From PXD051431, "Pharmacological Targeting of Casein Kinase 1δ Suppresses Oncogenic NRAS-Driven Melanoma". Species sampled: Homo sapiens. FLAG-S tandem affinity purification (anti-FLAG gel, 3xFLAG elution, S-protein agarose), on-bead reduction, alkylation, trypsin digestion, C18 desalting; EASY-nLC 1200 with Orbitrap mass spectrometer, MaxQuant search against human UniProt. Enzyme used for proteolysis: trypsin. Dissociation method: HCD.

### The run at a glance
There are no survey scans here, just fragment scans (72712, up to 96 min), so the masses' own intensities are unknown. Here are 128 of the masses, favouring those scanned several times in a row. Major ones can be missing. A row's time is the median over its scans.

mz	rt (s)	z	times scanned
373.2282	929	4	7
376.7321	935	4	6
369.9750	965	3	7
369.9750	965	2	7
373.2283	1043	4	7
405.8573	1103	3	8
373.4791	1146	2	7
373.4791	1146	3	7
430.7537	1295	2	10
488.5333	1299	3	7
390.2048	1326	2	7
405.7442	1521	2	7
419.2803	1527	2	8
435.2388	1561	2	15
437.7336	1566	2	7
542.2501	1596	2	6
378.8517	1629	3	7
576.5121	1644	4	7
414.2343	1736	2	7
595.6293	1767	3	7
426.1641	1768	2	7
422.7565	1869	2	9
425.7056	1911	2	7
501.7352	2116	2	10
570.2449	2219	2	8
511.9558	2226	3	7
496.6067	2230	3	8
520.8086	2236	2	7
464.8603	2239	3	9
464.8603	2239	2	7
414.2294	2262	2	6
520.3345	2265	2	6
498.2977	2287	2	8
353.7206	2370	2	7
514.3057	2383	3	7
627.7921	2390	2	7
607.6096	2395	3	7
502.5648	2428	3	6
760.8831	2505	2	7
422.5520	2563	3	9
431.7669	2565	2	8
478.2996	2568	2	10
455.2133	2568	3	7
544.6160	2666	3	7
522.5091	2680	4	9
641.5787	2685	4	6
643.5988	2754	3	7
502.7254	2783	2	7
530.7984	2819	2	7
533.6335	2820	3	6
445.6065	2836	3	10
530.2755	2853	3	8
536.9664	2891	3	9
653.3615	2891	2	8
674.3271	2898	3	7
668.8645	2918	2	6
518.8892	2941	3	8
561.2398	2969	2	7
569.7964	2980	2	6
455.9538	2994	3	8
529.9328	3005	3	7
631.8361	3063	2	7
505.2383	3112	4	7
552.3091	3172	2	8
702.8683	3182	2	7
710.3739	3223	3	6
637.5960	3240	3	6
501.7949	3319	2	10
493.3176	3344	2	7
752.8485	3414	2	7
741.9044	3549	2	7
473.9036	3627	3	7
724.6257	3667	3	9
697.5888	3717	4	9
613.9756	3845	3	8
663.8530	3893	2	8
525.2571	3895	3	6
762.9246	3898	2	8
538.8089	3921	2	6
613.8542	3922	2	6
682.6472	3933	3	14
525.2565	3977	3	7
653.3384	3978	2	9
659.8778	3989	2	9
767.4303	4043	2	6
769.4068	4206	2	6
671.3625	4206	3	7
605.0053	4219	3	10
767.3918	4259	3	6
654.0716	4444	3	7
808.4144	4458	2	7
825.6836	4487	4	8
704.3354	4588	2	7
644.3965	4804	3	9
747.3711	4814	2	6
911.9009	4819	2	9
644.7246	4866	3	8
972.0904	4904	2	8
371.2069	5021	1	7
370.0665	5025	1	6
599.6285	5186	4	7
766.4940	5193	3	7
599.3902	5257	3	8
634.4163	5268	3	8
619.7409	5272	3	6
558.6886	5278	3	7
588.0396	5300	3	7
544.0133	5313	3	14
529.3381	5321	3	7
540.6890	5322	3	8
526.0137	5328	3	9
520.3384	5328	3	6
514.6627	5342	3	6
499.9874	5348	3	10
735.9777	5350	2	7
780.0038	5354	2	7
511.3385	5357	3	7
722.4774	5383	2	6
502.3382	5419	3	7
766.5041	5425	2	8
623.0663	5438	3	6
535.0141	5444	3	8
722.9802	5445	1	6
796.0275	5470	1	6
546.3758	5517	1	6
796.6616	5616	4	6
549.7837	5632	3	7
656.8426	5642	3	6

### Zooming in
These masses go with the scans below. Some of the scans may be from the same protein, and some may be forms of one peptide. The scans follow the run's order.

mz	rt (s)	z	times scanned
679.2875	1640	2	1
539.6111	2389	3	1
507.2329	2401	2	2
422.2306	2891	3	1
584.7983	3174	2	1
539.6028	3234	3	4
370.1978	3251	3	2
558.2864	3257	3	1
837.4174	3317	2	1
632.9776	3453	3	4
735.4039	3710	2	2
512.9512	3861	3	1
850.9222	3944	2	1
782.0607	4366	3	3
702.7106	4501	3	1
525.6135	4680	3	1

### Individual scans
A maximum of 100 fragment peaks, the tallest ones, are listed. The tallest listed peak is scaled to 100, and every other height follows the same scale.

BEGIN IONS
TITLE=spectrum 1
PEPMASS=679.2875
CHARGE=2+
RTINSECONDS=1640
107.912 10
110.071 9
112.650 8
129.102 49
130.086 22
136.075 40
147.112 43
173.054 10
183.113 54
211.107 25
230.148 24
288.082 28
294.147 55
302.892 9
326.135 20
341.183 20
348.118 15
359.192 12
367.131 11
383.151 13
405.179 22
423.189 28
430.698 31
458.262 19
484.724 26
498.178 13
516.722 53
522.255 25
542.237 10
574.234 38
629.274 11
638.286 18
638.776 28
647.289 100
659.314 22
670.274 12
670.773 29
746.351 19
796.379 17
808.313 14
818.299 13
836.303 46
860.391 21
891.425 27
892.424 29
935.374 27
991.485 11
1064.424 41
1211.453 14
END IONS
Peaks accounted for: precursor-CH4SO^2+ = 647.289; y2 = 294.147; a2 = 183.113; y9^2+ = 516.722; y1-H2O = 129.102; b8 = 836.303; y1 = 147.112; b10 = 1064.424; y10^2+ = 574.234; y7^2+ = 430.698; precursor-NH3^2+ = 670.773; DGD internal = 288.082; y3 = 423.189; b9 = 935.374; y9-CH4SO^2+ = 484.724; y4 = 522.255; b2 = 211.107; y2-CH4SO = 230.148; y5 = 659.314; y1-NH3 = 130.086; y3-H2O = 405.179; y7 = 860.391; b3 = 326.135; y4-CH4SO = 458.262; y6 = 746.351; a8 = 808.313; b11 = 1211.453; b8-H2O = 818.299; b4 = 383.151; b5 = 498.178; precursor-H2O^2+ = 670.274; y3-CH4SO = 359.192; y10-CH4SO^2+ = 542.237; DG internal = 173.054; imm. H = 110.071
Interpretation: (-17.03)-QVDGDNSHVEM(+15.99)K [99%]

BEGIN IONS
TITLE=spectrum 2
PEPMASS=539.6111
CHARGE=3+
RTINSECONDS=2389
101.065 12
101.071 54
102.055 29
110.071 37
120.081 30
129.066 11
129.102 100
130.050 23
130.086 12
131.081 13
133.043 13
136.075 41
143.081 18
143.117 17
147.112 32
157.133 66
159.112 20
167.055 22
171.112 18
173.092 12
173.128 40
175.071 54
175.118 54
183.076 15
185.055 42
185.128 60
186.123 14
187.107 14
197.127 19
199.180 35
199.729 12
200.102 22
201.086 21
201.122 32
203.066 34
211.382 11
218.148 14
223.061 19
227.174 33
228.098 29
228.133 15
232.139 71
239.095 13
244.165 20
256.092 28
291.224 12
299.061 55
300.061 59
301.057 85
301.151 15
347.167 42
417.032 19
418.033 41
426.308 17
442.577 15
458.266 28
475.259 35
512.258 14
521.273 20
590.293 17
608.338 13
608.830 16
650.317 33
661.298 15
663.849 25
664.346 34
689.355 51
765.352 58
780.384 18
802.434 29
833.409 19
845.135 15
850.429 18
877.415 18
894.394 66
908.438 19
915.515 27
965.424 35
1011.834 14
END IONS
Peaks accounted for: y2 = 232.139; imm. Q = 101.071; y1 = 175.118; a2 = 175.071; y6 = 689.355; b2-H2O = 185.055; y3 = 347.167; y4 = 475.259; b2 = 203.066; y12-NH3^2+ M+1 = 664.346; y7 = 802.434; b3-H2O = 256.092; y8^2+ = 458.266; y8 = 915.515; y12-NH3^2+ = 663.849; y5 = 590.293; NSV internal = 301.151; y11^2+ = 608.338
Interpretation: DSAQNSVIIVDKN(+0.98)GR [99%]

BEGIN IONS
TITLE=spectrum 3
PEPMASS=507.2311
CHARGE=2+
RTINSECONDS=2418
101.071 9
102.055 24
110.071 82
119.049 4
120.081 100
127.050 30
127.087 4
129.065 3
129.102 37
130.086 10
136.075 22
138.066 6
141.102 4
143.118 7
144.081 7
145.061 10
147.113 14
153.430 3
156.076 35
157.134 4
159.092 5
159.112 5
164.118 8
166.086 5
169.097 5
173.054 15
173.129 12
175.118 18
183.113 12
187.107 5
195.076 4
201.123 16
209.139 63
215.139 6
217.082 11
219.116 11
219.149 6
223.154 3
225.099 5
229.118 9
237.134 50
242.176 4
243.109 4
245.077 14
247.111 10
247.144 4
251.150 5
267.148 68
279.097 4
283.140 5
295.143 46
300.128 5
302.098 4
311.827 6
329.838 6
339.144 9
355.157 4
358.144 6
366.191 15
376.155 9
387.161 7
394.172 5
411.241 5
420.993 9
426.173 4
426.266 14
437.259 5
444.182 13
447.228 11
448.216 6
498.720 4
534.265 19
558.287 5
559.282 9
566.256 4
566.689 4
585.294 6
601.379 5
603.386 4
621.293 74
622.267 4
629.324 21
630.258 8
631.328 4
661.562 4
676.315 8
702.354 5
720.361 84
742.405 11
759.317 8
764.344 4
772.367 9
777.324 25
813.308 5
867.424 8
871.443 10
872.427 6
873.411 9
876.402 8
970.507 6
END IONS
Peaks accounted for: imm. F = 120.081; imm. H = 110.071; a2 = 209.139; b2 = 237.134; y1 = 156.076; y7 = 777.324; b3-H2O = 366.191; y5 = 444.182; y6 = 630.258; y8 = 876.402; y7-H2O = 759.317; y4 = 387.161; y1-H2O = 138.066; y3 = 300.128; imm. W = 159.092; y2-H2O = 225.099; precursor-NH3^2+ = 498.720; y5-H2O = 426.173; y2 = 243.109
Interpretation: HVFWGSGSH [99%]

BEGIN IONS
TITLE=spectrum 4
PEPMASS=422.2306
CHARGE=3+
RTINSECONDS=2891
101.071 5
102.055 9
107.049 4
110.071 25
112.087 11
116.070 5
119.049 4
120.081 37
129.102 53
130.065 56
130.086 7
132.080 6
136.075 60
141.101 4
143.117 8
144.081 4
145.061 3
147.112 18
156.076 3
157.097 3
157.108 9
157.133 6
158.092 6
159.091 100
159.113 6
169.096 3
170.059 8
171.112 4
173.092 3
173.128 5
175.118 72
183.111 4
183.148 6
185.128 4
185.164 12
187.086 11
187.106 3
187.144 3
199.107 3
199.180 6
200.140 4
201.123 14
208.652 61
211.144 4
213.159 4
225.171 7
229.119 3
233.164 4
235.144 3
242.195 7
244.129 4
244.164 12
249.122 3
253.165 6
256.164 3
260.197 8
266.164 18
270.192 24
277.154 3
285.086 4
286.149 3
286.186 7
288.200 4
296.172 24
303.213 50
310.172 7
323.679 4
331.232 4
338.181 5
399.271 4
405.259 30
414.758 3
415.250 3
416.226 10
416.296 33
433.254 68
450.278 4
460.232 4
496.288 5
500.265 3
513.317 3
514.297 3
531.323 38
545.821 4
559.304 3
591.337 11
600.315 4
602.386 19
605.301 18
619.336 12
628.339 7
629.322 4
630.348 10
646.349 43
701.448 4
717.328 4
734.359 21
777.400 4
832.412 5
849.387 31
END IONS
Peaks accounted for: imm. W = 159.091; y1 = 175.118; b3 = 433.254; y3^2+ = 208.652; imm. Y = 136.075; y2 = 303.213; y5 = 646.349; y4 = 531.323; y3 = 416.296; b6 = 849.387; a3 = 405.259; b2 = 270.192; b5 = 734.359; y4^2+ = 266.164; DL-CO internal = 201.123; b4 = 619.336; imm. R-NH3 = 112.087; a4 = 591.337; precursor-H2O^3+ = 416.226; y1-H2O = 157.108; a2 = 242.195; y5-H2O = 628.339; y2-NH3 = 286.186; b4^2+ = 310.172; b2-NH3 = 253.165; y1-NH3 = 158.092; b5-NH3 = 717.328; y5^2+ = 323.679; y3-NH3 = 399.271; y5-NH3 = 629.322; y3-NH3^2+ = 200.140; y4-H2O = 513.317; LY internal = 277.154; y4-NH3 = 514.297; DL internal = 229.119
Interpretation: RLYWDDLKR [99%]

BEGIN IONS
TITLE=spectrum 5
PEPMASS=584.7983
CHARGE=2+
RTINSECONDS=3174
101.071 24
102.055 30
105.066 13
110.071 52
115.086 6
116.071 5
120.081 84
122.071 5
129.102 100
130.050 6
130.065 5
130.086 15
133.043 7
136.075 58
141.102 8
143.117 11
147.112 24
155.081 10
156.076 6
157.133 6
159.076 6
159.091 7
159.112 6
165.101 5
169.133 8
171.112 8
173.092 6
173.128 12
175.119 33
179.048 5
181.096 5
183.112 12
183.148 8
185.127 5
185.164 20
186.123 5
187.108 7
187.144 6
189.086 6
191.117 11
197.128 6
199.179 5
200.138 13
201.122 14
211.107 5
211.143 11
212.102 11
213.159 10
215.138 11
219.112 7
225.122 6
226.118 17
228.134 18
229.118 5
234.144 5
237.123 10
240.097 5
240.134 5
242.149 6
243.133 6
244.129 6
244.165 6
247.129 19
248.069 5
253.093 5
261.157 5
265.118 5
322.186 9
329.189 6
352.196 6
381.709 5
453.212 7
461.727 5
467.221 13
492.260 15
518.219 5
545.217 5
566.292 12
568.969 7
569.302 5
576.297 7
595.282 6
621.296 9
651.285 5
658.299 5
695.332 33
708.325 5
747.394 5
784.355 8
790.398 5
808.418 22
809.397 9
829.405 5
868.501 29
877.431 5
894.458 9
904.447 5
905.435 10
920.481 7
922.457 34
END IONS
Peaks accounted for: imm. H = 110.071; b8 = 922.457; b6 = 695.332; imm. E = 102.055; b7 = 808.418; y2 = 247.129; b4 = 467.221; b5 = 566.292; b2 = 215.138; b8-NH3 = 905.435; a8 = 894.458; a2 = 187.144; b2-H2O = 197.128; b3 = 352.196; b8-H2O = 904.447; y2-H2O = 229.118; b7-H2O = 790.398; b8^2+ = 461.727
Interpretation: LTHDVELNLD [99%]

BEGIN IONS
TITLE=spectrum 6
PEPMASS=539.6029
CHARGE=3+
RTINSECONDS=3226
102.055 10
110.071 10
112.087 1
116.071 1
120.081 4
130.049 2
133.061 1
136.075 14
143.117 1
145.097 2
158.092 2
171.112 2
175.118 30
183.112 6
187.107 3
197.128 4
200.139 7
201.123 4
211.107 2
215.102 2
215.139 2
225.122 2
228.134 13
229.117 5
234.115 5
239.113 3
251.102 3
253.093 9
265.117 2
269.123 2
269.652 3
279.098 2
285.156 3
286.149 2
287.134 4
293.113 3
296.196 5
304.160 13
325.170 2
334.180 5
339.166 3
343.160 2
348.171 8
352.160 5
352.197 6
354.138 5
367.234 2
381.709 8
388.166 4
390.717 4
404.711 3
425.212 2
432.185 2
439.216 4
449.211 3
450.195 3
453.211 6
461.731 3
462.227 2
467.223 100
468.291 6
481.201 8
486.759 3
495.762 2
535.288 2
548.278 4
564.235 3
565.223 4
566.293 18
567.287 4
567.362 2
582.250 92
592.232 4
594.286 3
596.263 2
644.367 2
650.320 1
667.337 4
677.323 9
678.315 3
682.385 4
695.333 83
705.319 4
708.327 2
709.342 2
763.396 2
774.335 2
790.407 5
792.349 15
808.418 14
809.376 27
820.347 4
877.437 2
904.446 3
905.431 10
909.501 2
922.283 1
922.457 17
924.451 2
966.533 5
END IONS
Compared with scan 5, the neutral mass is about 448.20 Da heavier. The peaks in common include scan 5's b2, b3, b4, b5, b6, b7, b8 and b8^2+.
Peaks accounted for: b4 = 467.223; y4 = 582.250; b6 = 695.333; y1 = 175.118; y6 = 809.376; b5 = 566.293; b8 = 922.457; y6-NH3 = 792.349; b7 = 808.418; imm. Y = 136.075; y2 = 304.160; b8-NH3 = 905.431; imm. E = 102.055; imm. H = 110.071; b6-H2O = 677.323; HD internal = 253.093; HDVE internal = 481.201; b6^2+ = 348.171; b3 = 352.197; THDV internal = 453.211; THD internal = 354.138; HDV internal = 352.160; b4^2+ = 234.115; b7-H2O = 790.407; VE internal = 229.117; b2-H2O = 197.128; y4-NH3 = 565.223; VE-CO internal = 201.123; y2-NH3 = 287.134; b5-H2O = 548.278; a6 = 667.337; b8^2+ = 461.731; YE internal = 293.113; y3-NH3 = 450.195; b7^2+ = 404.711; y4-H2O = 564.235; b8-H2O = 904.446; b6-H2O^2+ = 339.166; b4-H2O = 449.211; TH internal = 239.113; DY-CO internal = 251.102; DV-CO internal = 187.107; DY internal = 279.098; y2-H2O = 286.149; y1-NH3 = 158.092; DV internal = 215.102; b2 = 215.139; VE-H2O internal = 211.107; YE-CO internal = 265.117; NLD internal = 343.160; imm. R-NH3 = 112.087
Interpretation: LTHDVELNLDYER [99%]
Probably co-isolated: IGGGIDVPVPR, charge 2, m/z 540.31; its peaks: b2 = 171.112; b3 = 228.134; b4 = 285.156; y4 = 468.291; y5 = 567.362; y6 = 682.385; y10 = 966.533

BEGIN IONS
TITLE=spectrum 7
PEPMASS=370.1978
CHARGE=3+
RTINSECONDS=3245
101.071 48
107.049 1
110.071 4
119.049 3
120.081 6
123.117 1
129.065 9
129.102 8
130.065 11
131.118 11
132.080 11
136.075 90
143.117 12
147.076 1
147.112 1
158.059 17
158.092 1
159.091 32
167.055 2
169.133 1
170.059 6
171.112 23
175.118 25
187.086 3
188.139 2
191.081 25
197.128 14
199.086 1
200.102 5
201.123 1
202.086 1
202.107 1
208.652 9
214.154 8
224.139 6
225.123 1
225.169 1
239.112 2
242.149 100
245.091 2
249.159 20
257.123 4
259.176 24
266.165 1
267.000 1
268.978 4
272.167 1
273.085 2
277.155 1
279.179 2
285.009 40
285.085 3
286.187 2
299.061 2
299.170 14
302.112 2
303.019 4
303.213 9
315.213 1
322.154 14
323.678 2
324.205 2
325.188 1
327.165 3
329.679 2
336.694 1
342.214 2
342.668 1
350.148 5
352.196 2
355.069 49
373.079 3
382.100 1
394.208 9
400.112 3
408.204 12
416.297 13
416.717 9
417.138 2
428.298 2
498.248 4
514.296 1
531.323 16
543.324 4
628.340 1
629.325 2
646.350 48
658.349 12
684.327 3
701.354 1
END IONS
Against scan 4, this peptide measures about 156.10 Da lighter. The peaks in common include that scan's y1, y2, y3, y3^2+, y4, y4^2+, y5 and y5^2+. Moved by the same mass: that scan's b3 to 277.155 (b2 here).
Peaks accounted for: imm. Y = 136.075; y5 = 646.350; imm. W = 159.091; y1 = 175.118; a2 = 249.159; y4 = 531.323; y3 = 416.297; y6-NH3^2+ = 408.204; y6^2+ = 416.717; y2 = 303.213; y3^2+ = 208.652; y7^2+ = 498.248; y5^2+ = 323.678; y5-NH3 = 629.325; WDD internal = 417.138; y2-NH3 = 286.187; b2 = 277.155; y5-H2O = 628.340; y4^2+ = 266.165; y1-NH3 = 158.092; y4-NH3 = 514.296
Interpretation: LYWDDLKR [99%]

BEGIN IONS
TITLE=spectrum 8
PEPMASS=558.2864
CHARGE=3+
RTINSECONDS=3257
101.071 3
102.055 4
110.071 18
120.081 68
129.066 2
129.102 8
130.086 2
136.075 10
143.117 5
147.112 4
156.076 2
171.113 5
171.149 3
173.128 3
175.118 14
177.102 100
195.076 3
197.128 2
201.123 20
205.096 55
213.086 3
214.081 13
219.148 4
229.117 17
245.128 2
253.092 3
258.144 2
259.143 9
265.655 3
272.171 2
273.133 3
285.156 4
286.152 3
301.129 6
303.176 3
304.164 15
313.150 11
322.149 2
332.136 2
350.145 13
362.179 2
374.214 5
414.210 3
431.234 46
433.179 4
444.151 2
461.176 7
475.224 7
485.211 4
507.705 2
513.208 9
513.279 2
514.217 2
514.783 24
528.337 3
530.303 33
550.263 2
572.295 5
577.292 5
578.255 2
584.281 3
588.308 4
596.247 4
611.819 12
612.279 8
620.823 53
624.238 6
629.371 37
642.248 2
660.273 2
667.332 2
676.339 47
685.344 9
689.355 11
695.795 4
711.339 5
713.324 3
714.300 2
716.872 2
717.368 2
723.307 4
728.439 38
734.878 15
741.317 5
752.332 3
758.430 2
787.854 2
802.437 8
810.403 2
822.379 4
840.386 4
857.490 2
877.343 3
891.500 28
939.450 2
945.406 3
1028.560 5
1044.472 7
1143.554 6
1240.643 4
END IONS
Peaks accounted for: a2 = 177.102; imm. F = 120.081; b2 = 205.096; y11^2+ = 620.823; y12-H2O^2+ = 676.339; y4 = 431.234; y7 = 728.439; y6 = 629.371; y5 = 530.303; y8 = 891.500; y9^2+ = 514.783; VE-CO internal = 201.123; imm. H = 110.071; VE internal = 229.117; y13^2+ = 734.878; b3 = 304.164; y1 = 175.118; PDH internal = 350.145; y11-H2O^2+ = 611.819; imm. Y = 136.075; PDHY internal = 513.208; y12^2+ = 685.344; PDHYV internal = 612.279; b9 = 1044.472; HY internal = 301.129; y10^2+ = 572.295; y3 = 374.214; PDHYVV internal = 711.339; y9 = 1028.560; y11 = 1240.643; imm. E = 102.055; imm. Q = 101.071; HY-CO internal = 273.133; b3-H2O = 286.152; y4-NH3 = 414.210; DH internal = 253.092; y5^2+ = 265.655; b8 = 945.406; PD internal = 213.086; y2 = 303.176; GA internal = 129.066; y5-NH3 = 513.279
Interpretation: GFVEPDHYVVVGAQR [99%]

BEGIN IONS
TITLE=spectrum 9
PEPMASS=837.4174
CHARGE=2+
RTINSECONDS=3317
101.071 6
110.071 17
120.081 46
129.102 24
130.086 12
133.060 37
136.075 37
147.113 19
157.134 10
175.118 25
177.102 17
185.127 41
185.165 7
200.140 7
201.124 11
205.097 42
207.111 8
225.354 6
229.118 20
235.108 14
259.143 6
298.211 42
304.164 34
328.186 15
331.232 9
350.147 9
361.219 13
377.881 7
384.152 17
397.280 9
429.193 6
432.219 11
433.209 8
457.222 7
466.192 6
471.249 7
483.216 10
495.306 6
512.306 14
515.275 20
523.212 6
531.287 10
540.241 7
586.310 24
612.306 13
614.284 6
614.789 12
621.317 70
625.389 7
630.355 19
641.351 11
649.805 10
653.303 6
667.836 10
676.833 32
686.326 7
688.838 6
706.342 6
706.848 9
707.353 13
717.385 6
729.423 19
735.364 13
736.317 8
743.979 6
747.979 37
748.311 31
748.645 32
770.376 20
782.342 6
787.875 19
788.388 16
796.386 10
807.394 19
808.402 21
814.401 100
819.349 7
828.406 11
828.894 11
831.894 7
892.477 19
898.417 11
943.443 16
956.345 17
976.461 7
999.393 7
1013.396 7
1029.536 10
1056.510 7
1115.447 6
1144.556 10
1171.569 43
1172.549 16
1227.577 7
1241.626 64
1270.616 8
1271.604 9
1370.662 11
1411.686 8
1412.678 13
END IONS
Against scan 8, this peptide measures about 0.98 Da heavier. Shared peaks include that scan's b2, b3 and y1. Moved by the same mass: that scan's y4 to 432.219, y5 to 531.287, y6 to 630.355, y7 to 729.423, y8 to 892.477.
Peaks accounted for: y11^2+ = 621.317; y11 = 1241.626; imm. F = 120.081; VVV internal = 298.211; b2 = 205.097; imm. Y = 136.075; b3 = 304.164; b13-H2O^2+ = 676.833; y1 = 175.118; y9^2+ = 515.275; y8 = 892.477; y7 = 729.423; y6 = 630.355; a2 = 177.102; imm. H = 110.071; y11-H2O^2+ = 612.306; y13^2+ = 735.364; precursor-NH3^2+ = 828.894; precursor-H2O^2+ = 828.406; y4 = 432.219; b13 = 1370.662; y9 = 1029.536; y10 = 1144.556; y5 = 531.287; PDH internal = 350.147; b4 = 433.209; b7 = 782.342
Interpretation: GFVEPDHYVVVGAQ(+0.98)R [50%]

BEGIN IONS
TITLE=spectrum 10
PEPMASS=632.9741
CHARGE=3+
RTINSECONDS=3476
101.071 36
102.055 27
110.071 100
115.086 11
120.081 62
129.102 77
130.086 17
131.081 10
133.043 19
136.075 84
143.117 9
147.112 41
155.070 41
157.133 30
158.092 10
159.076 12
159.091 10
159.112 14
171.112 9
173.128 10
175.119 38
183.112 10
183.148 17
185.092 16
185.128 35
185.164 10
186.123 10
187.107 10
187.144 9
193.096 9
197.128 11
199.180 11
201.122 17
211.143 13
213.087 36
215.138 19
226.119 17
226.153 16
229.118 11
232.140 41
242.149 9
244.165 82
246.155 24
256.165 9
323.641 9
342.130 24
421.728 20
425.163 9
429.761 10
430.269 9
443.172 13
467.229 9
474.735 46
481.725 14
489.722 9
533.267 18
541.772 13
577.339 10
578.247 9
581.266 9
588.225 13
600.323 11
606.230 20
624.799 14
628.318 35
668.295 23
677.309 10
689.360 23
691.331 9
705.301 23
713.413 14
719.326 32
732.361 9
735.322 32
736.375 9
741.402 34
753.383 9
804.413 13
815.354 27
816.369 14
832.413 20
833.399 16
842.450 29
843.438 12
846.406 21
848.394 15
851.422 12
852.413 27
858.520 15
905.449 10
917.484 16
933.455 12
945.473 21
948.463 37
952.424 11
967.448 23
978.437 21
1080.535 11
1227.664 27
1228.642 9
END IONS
Peaks accounted for: imm. H = 110.071; imm. Y = 136.075; imm. F = 120.081; y2 = 232.140; y1 = 175.119; imm. E = 102.055; y7 = 815.354; y6 = 668.295; b8 = 945.473; b7 = 846.406; b9-NH3^2+ = 533.267; a8 = 917.484; b14^2+ = 833.399; b9^2+ = 541.772; y8 = 952.424; y1-NH3 = 158.092; y5 = 581.266; b6 = 732.361
Interpretation: GRIEFENVHFSYADGR [98%]

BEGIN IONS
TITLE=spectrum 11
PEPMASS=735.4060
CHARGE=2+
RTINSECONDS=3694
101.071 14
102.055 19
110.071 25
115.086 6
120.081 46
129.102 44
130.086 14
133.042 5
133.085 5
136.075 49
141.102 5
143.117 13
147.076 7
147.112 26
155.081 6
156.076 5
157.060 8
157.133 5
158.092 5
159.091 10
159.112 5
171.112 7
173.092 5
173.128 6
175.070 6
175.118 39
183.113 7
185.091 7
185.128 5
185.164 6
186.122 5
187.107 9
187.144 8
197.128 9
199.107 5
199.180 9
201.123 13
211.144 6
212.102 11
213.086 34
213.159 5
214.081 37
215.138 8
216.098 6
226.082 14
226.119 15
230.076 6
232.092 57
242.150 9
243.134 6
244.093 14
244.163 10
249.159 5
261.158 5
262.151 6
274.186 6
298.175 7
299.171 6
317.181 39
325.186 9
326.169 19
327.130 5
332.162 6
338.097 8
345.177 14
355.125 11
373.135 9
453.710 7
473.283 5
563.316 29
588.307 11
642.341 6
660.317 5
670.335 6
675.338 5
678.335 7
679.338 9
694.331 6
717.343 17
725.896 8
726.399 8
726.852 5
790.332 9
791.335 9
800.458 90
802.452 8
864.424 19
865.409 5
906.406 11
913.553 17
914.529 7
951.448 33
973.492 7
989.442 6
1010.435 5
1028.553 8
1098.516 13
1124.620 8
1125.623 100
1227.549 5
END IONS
Peaks accounted for: y10 = 1125.623; y7 = 800.458; b3 = 232.092; a4 = 317.181; y1 = 175.118; b3-H2O = 214.081; y10^2+ = 563.316; LPN(+0.98) internal = 326.169; y8 = 913.553; b4 = 345.177; imm. Q = 101.071; PVQ internal = 325.186; precursor-H2O^2+ = 726.399; b2-H2O = 157.060; a2 = 147.076; b7 = 670.335; y2 = 262.151; b2 = 175.070; a7 = 642.341; y1-NH3 = 158.092
Interpretation: SSGLPN(+0.98)IPVQTISR [98%]

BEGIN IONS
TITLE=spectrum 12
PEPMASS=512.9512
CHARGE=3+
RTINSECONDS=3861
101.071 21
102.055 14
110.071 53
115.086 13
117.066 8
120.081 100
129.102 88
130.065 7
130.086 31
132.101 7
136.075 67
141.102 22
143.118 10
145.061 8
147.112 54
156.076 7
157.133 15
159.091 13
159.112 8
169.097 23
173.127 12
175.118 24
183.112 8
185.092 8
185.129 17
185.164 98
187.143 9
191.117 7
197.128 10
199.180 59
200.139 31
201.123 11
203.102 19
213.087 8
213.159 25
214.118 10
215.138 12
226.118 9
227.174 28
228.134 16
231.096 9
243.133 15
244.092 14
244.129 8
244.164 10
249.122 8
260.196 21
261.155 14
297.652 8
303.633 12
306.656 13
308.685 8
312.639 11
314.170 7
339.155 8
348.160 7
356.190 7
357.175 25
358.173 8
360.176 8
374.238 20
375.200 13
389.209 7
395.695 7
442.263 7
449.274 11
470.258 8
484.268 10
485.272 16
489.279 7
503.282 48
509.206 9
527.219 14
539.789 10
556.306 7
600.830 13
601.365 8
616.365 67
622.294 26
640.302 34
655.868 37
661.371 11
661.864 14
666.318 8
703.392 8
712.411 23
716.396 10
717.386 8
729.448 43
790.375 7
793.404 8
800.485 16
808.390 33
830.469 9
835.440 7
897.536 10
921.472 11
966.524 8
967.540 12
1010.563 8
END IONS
Peaks accounted for: y1-H2O = 129.102; y5 = 616.365; y1 = 147.112; imm. H = 110.071; y4 = 503.282; y6 = 729.448; b7 = 640.302; b9 = 808.390; y1-NH3 = 130.086; b7-H2O = 622.294; LEN internal = 357.175; y2 = 260.196; y3 = 374.238; y7 = 800.485; y4-H2O = 485.272; b6 = 527.219; imm. E = 102.055; b10 = 921.472; y8^2+ = 449.274; y8 = 897.536; b6-H2O = 509.206; LLEN internal = 470.258; b2 = 145.061; a2 = 117.066; y5^2+ = 308.685; b8-H2O^2+ = 360.176; b9-H2O = 790.375; b9-H2O^2+ = 395.695
Interpretation: GSGSHTLPALLENLK [99%]

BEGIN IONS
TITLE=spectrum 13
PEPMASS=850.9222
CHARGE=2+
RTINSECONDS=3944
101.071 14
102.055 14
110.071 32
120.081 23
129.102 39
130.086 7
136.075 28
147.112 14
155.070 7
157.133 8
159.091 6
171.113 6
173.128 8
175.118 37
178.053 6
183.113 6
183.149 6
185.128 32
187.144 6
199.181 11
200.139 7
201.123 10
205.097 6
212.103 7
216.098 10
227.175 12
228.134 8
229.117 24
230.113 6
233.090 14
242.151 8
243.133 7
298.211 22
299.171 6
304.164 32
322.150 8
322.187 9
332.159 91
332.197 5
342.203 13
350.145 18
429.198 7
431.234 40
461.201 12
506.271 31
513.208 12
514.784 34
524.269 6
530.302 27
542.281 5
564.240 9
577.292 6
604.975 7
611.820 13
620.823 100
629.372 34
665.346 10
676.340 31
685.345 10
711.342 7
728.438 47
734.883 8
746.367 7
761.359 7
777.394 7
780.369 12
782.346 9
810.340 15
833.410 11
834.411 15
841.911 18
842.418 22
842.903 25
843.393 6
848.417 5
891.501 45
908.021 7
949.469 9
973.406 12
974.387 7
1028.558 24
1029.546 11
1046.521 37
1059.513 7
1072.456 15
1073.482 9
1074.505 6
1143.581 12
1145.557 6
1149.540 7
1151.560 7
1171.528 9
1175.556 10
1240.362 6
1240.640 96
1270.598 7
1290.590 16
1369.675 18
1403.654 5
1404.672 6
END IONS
Compared with scan 8, the neutral mass is about 27.99 Da heavier. Recurring here: that scan's y7, y8, y9, y9^2+, y11, y11^2+, y12^2+ and y13^2+. Shifted by that mass: that scan's b2 to 233.090, b3 to 332.159, b8 to 973.406.
Peaks accounted for: y11^2+ = 620.823; y11 = 1240.640; b3 = 332.159; y7 = 728.438; y8 = 891.501; y4 = 431.234; y1 = 175.118; y6 = 629.372; y9^2+ = 514.784; a3 = 304.164; imm. H = 110.071; y9-NH3^2+ = 506.271; y12-H2O^2+ = 676.340; imm. Y = 136.075; y5 = 530.302; VE internal = 229.117; y9 = 1028.558; imm. F = 120.081; precursor-H2O^2+ M+1 = 842.418; VVV internal = 298.211; y12 = 1369.675; PDH internal = 350.145; precursor-H2O^2+ = 841.911; b7 = 810.340; b2 = 233.090; imm. Q = 101.071; imm. E = 102.055; y11-H2O^2+ = 611.820; PDHY internal = 513.208; b8 = 973.406; b4 = 461.201; y10 = 1143.581; VE-CO internal = 201.123; y12^2+ = 685.345; b10 = 1171.528; a7 = 782.346; VGA internal = 228.134; y13^2+ = 734.883; b11 = 1270.598; PDHYVV internal = 711.342; a2 = 205.097
Interpretation: (+27.99)-GFVEPDHYVVVGAQR [70%]

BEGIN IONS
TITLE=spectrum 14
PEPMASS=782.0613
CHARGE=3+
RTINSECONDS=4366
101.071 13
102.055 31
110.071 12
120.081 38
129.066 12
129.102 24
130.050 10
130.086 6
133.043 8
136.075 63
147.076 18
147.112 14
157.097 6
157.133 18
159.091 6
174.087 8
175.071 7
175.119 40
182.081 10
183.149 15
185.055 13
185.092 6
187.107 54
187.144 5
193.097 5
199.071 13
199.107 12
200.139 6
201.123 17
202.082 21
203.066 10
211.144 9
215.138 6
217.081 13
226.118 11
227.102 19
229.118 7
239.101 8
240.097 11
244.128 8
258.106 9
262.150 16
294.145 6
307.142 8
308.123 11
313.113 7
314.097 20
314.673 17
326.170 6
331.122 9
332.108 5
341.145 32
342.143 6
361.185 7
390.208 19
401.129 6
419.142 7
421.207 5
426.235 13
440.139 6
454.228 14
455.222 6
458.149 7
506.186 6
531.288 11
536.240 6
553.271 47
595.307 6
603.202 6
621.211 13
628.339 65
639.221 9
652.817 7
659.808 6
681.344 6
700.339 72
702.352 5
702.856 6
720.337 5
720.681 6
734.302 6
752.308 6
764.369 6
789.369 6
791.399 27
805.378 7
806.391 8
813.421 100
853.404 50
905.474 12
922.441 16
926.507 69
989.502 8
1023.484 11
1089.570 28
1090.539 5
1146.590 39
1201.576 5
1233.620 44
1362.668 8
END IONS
Peaks accounted for: no assignments
Interpretation: no peptide assigned
Some peaks fit a peptide that may have been co-isolated: NSESGYILFYQSR, charge 2, m/z 782.38; its peaks: y1 = 175.119; b2 = 202.082; y2 = 262.150; y3 = 390.208; y4 = 553.271; y5 = 700.339; y6 = 813.421; y7 = 926.507; y8 = 1089.570; y9 = 1146.590; y10 = 1233.620; y11 = 1362.668

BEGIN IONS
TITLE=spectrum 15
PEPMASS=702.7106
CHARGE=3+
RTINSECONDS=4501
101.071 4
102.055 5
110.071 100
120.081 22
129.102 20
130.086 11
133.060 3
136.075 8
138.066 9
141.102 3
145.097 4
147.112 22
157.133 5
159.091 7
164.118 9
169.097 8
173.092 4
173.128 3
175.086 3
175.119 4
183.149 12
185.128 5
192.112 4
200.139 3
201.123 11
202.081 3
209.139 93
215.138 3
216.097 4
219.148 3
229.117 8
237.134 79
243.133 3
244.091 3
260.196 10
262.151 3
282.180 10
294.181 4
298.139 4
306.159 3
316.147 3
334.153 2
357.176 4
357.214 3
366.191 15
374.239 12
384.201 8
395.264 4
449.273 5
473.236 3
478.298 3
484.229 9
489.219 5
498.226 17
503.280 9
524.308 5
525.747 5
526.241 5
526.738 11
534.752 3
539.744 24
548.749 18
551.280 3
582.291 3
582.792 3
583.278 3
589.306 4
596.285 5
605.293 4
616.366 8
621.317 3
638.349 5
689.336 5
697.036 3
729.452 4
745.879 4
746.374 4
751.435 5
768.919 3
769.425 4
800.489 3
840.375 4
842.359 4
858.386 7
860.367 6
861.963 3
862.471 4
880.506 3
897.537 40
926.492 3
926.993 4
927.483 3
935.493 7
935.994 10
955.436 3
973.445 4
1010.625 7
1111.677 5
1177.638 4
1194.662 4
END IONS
Compared with scan 12, this peptide measures about 569.28 Da heavier. The peaks in common include that scan's y2, y3, y4, y5, y6, y7, y8 and y8^2+.
Peaks accounted for: imm. H = 110.071; a2 = 209.139; b2 = 237.134; y8 = 897.537; b10-H2O^2+ = 539.744; y1 = 147.112; imm. F = 120.081; y1-H2O = 129.102; b10^2+ = 548.749; b9^2+ = 498.226; b3-H2O = 366.191; y3 = 374.239; y1-NH3 = 130.086; y2 = 260.196; y17^2+ M+1 = 935.994; LPA internal = 282.180; y4 = 503.280; y5 = 616.366; b3 = 384.201; PA internal = 169.097; imm. W = 159.091; y17^2+ = 935.493; b8 = 858.386; y9 = 1010.625; b13^2+ = 689.336; b11-H2O^2+ = 596.285; y10 = 1111.677; imm. E = 102.055; AL-CO internal = 157.133; b9-H2O^2+ = 489.219; PALLE internal = 524.308; y8^2+ = 449.273; AL internal = 185.128; PALLEN internal = 638.349; y16^2+ M+1 = 862.471; y6 = 729.452; b11^2+ = 605.293; LEN internal = 357.176; b14^2+ M+1 = 746.374; LPAL internal = 395.264; y17-H2O^2+ M+1 = 926.993; y15^2+ M+1 = 769.425; b8-H2O = 840.375; b14^2+ = 745.879; EN-CO internal = 216.097; EN internal = 244.091; PA-CO internal = 141.102; y3-NH3 = 357.214; TL internal = 215.138; y8-NH3 = 880.506; y15^2+ = 768.919; GSG internal = 202.081; y7 = 800.489; LE internal = 243.133; y16^2+ = 861.963; y17-H2O^2+ = 926.492; FW-CO internal = 306.159; precursor-NH3^3+ = 697.036; FW internal = 334.153
Interpretation: HVFWGSGSHTLPALLENLK [99%]

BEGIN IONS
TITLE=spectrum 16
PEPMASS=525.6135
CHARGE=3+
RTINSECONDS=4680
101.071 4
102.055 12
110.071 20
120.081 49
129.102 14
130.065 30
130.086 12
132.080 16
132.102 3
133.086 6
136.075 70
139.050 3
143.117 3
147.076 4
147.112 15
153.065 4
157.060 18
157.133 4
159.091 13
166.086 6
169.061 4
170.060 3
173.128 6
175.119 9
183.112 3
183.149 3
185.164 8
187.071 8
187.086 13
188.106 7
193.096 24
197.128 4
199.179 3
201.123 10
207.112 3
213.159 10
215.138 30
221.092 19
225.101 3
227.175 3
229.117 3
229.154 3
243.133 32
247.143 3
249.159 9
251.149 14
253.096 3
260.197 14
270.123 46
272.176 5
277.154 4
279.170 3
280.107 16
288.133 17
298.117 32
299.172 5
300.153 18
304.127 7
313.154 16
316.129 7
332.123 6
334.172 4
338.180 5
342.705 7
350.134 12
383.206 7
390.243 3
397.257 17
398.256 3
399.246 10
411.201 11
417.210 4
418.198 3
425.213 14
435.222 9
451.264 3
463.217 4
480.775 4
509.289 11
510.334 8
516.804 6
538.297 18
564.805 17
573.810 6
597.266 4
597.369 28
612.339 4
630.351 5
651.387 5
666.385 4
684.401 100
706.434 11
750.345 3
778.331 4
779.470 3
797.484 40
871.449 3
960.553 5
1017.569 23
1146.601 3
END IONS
Peaks accounted for: y6 = 684.401; imm. Y = 136.075; y7 = 797.484; LE internal = 243.133; b2-H2O = 298.117; LE-CO internal = 215.138; y5 = 597.369; GY-CO internal = 193.096; y9 = 1017.569; imm. H = 110.071; GY internal = 221.092; LEG internal = 300.153; y3 = 397.257; y10-H2O^2+ = 564.805; a2 = 288.133; y1 = 147.112; SSLH internal = 425.213; y2 = 260.197; y1-H2O = 129.102; LH internal = 251.149; imm. W = 159.091; a1 = 102.055; EGY internal = 350.134; y1-NH3 = 130.086; b3-H2O = 411.201; y9^2+ = 509.289; y7^2+ = 399.246; LS internal = 201.123; YL-CO internal = 249.159; EG internal = 187.071; y4 = 510.334; y6^2+ = 342.705; b2 = 316.129; y10^2+ = 573.810; LS-CO internal = 173.128; EGY-H2O internal = 332.123; y11^2+ = 630.351; SLH internal = 338.180; y8 = 960.553; b6 = 778.331; EG-H2O internal = 169.061; LEGY internal = 463.217; y6-H2O = 666.385; YL internal = 277.154; y8^2+ = 480.775; b5-H2O = 597.266; y10 = 1146.601; y7-H2O = 779.470; a6 = 750.345; LS-H2O internal = 183.112; y7-H2O^2+ = 390.243; SLHL internal = 451.264
Interpretation: EWLEGYLSSLHLK [99%]

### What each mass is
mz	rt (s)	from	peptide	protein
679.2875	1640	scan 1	(-17.03)-QVDGDNSHVEM(+15.99)K	TFRC
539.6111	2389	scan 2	DSAQNSVIIVDKN(+0.98)GR	TFRC
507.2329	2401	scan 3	HVFWGSGSH	TFRC
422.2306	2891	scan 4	RLYWDDLKR	TFRC
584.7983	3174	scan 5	LTHDVELNLD	TFRC
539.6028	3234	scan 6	LTHDVELNLDYER	TFRC
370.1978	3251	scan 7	LYWDDLKR	TFRC
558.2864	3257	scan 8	GFVEPDHYVVVGAQR	TFRC
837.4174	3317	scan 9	GFVEPDHYVVVGAQ(+0.98)R (uncertain)	TFRC, if the peptide is right
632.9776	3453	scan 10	GRIEFENVHFSYADGR	ABCB6
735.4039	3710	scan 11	SSGLPN(+0.98)IPVQTISR	TFRC
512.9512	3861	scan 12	GSGSHTLPALLENLK	TFRC
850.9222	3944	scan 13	(+27.99)-GFVEPDHYVVVGAQR (uncertain)	TFRC, if the peptide is right
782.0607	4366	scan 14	not assigned	-
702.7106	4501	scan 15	HVFWGSGSHTLPALLENLK	TFRC
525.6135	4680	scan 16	EWLEGYLSSLHLK	TFRC

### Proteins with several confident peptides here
- Scans 1, 2, 3, 4, 5, 6, 7, 8, 11, 12, 15 and 16: 12 peptides of Transferrin receptor protein 1 (TFRC, P02786). These scans cover residues 28-39, 121-129, 194-208, 326-339, 395-409, 465-477, 601-613 and 699-717 of its 760 residues. Scans 9 and 13 may belong here too.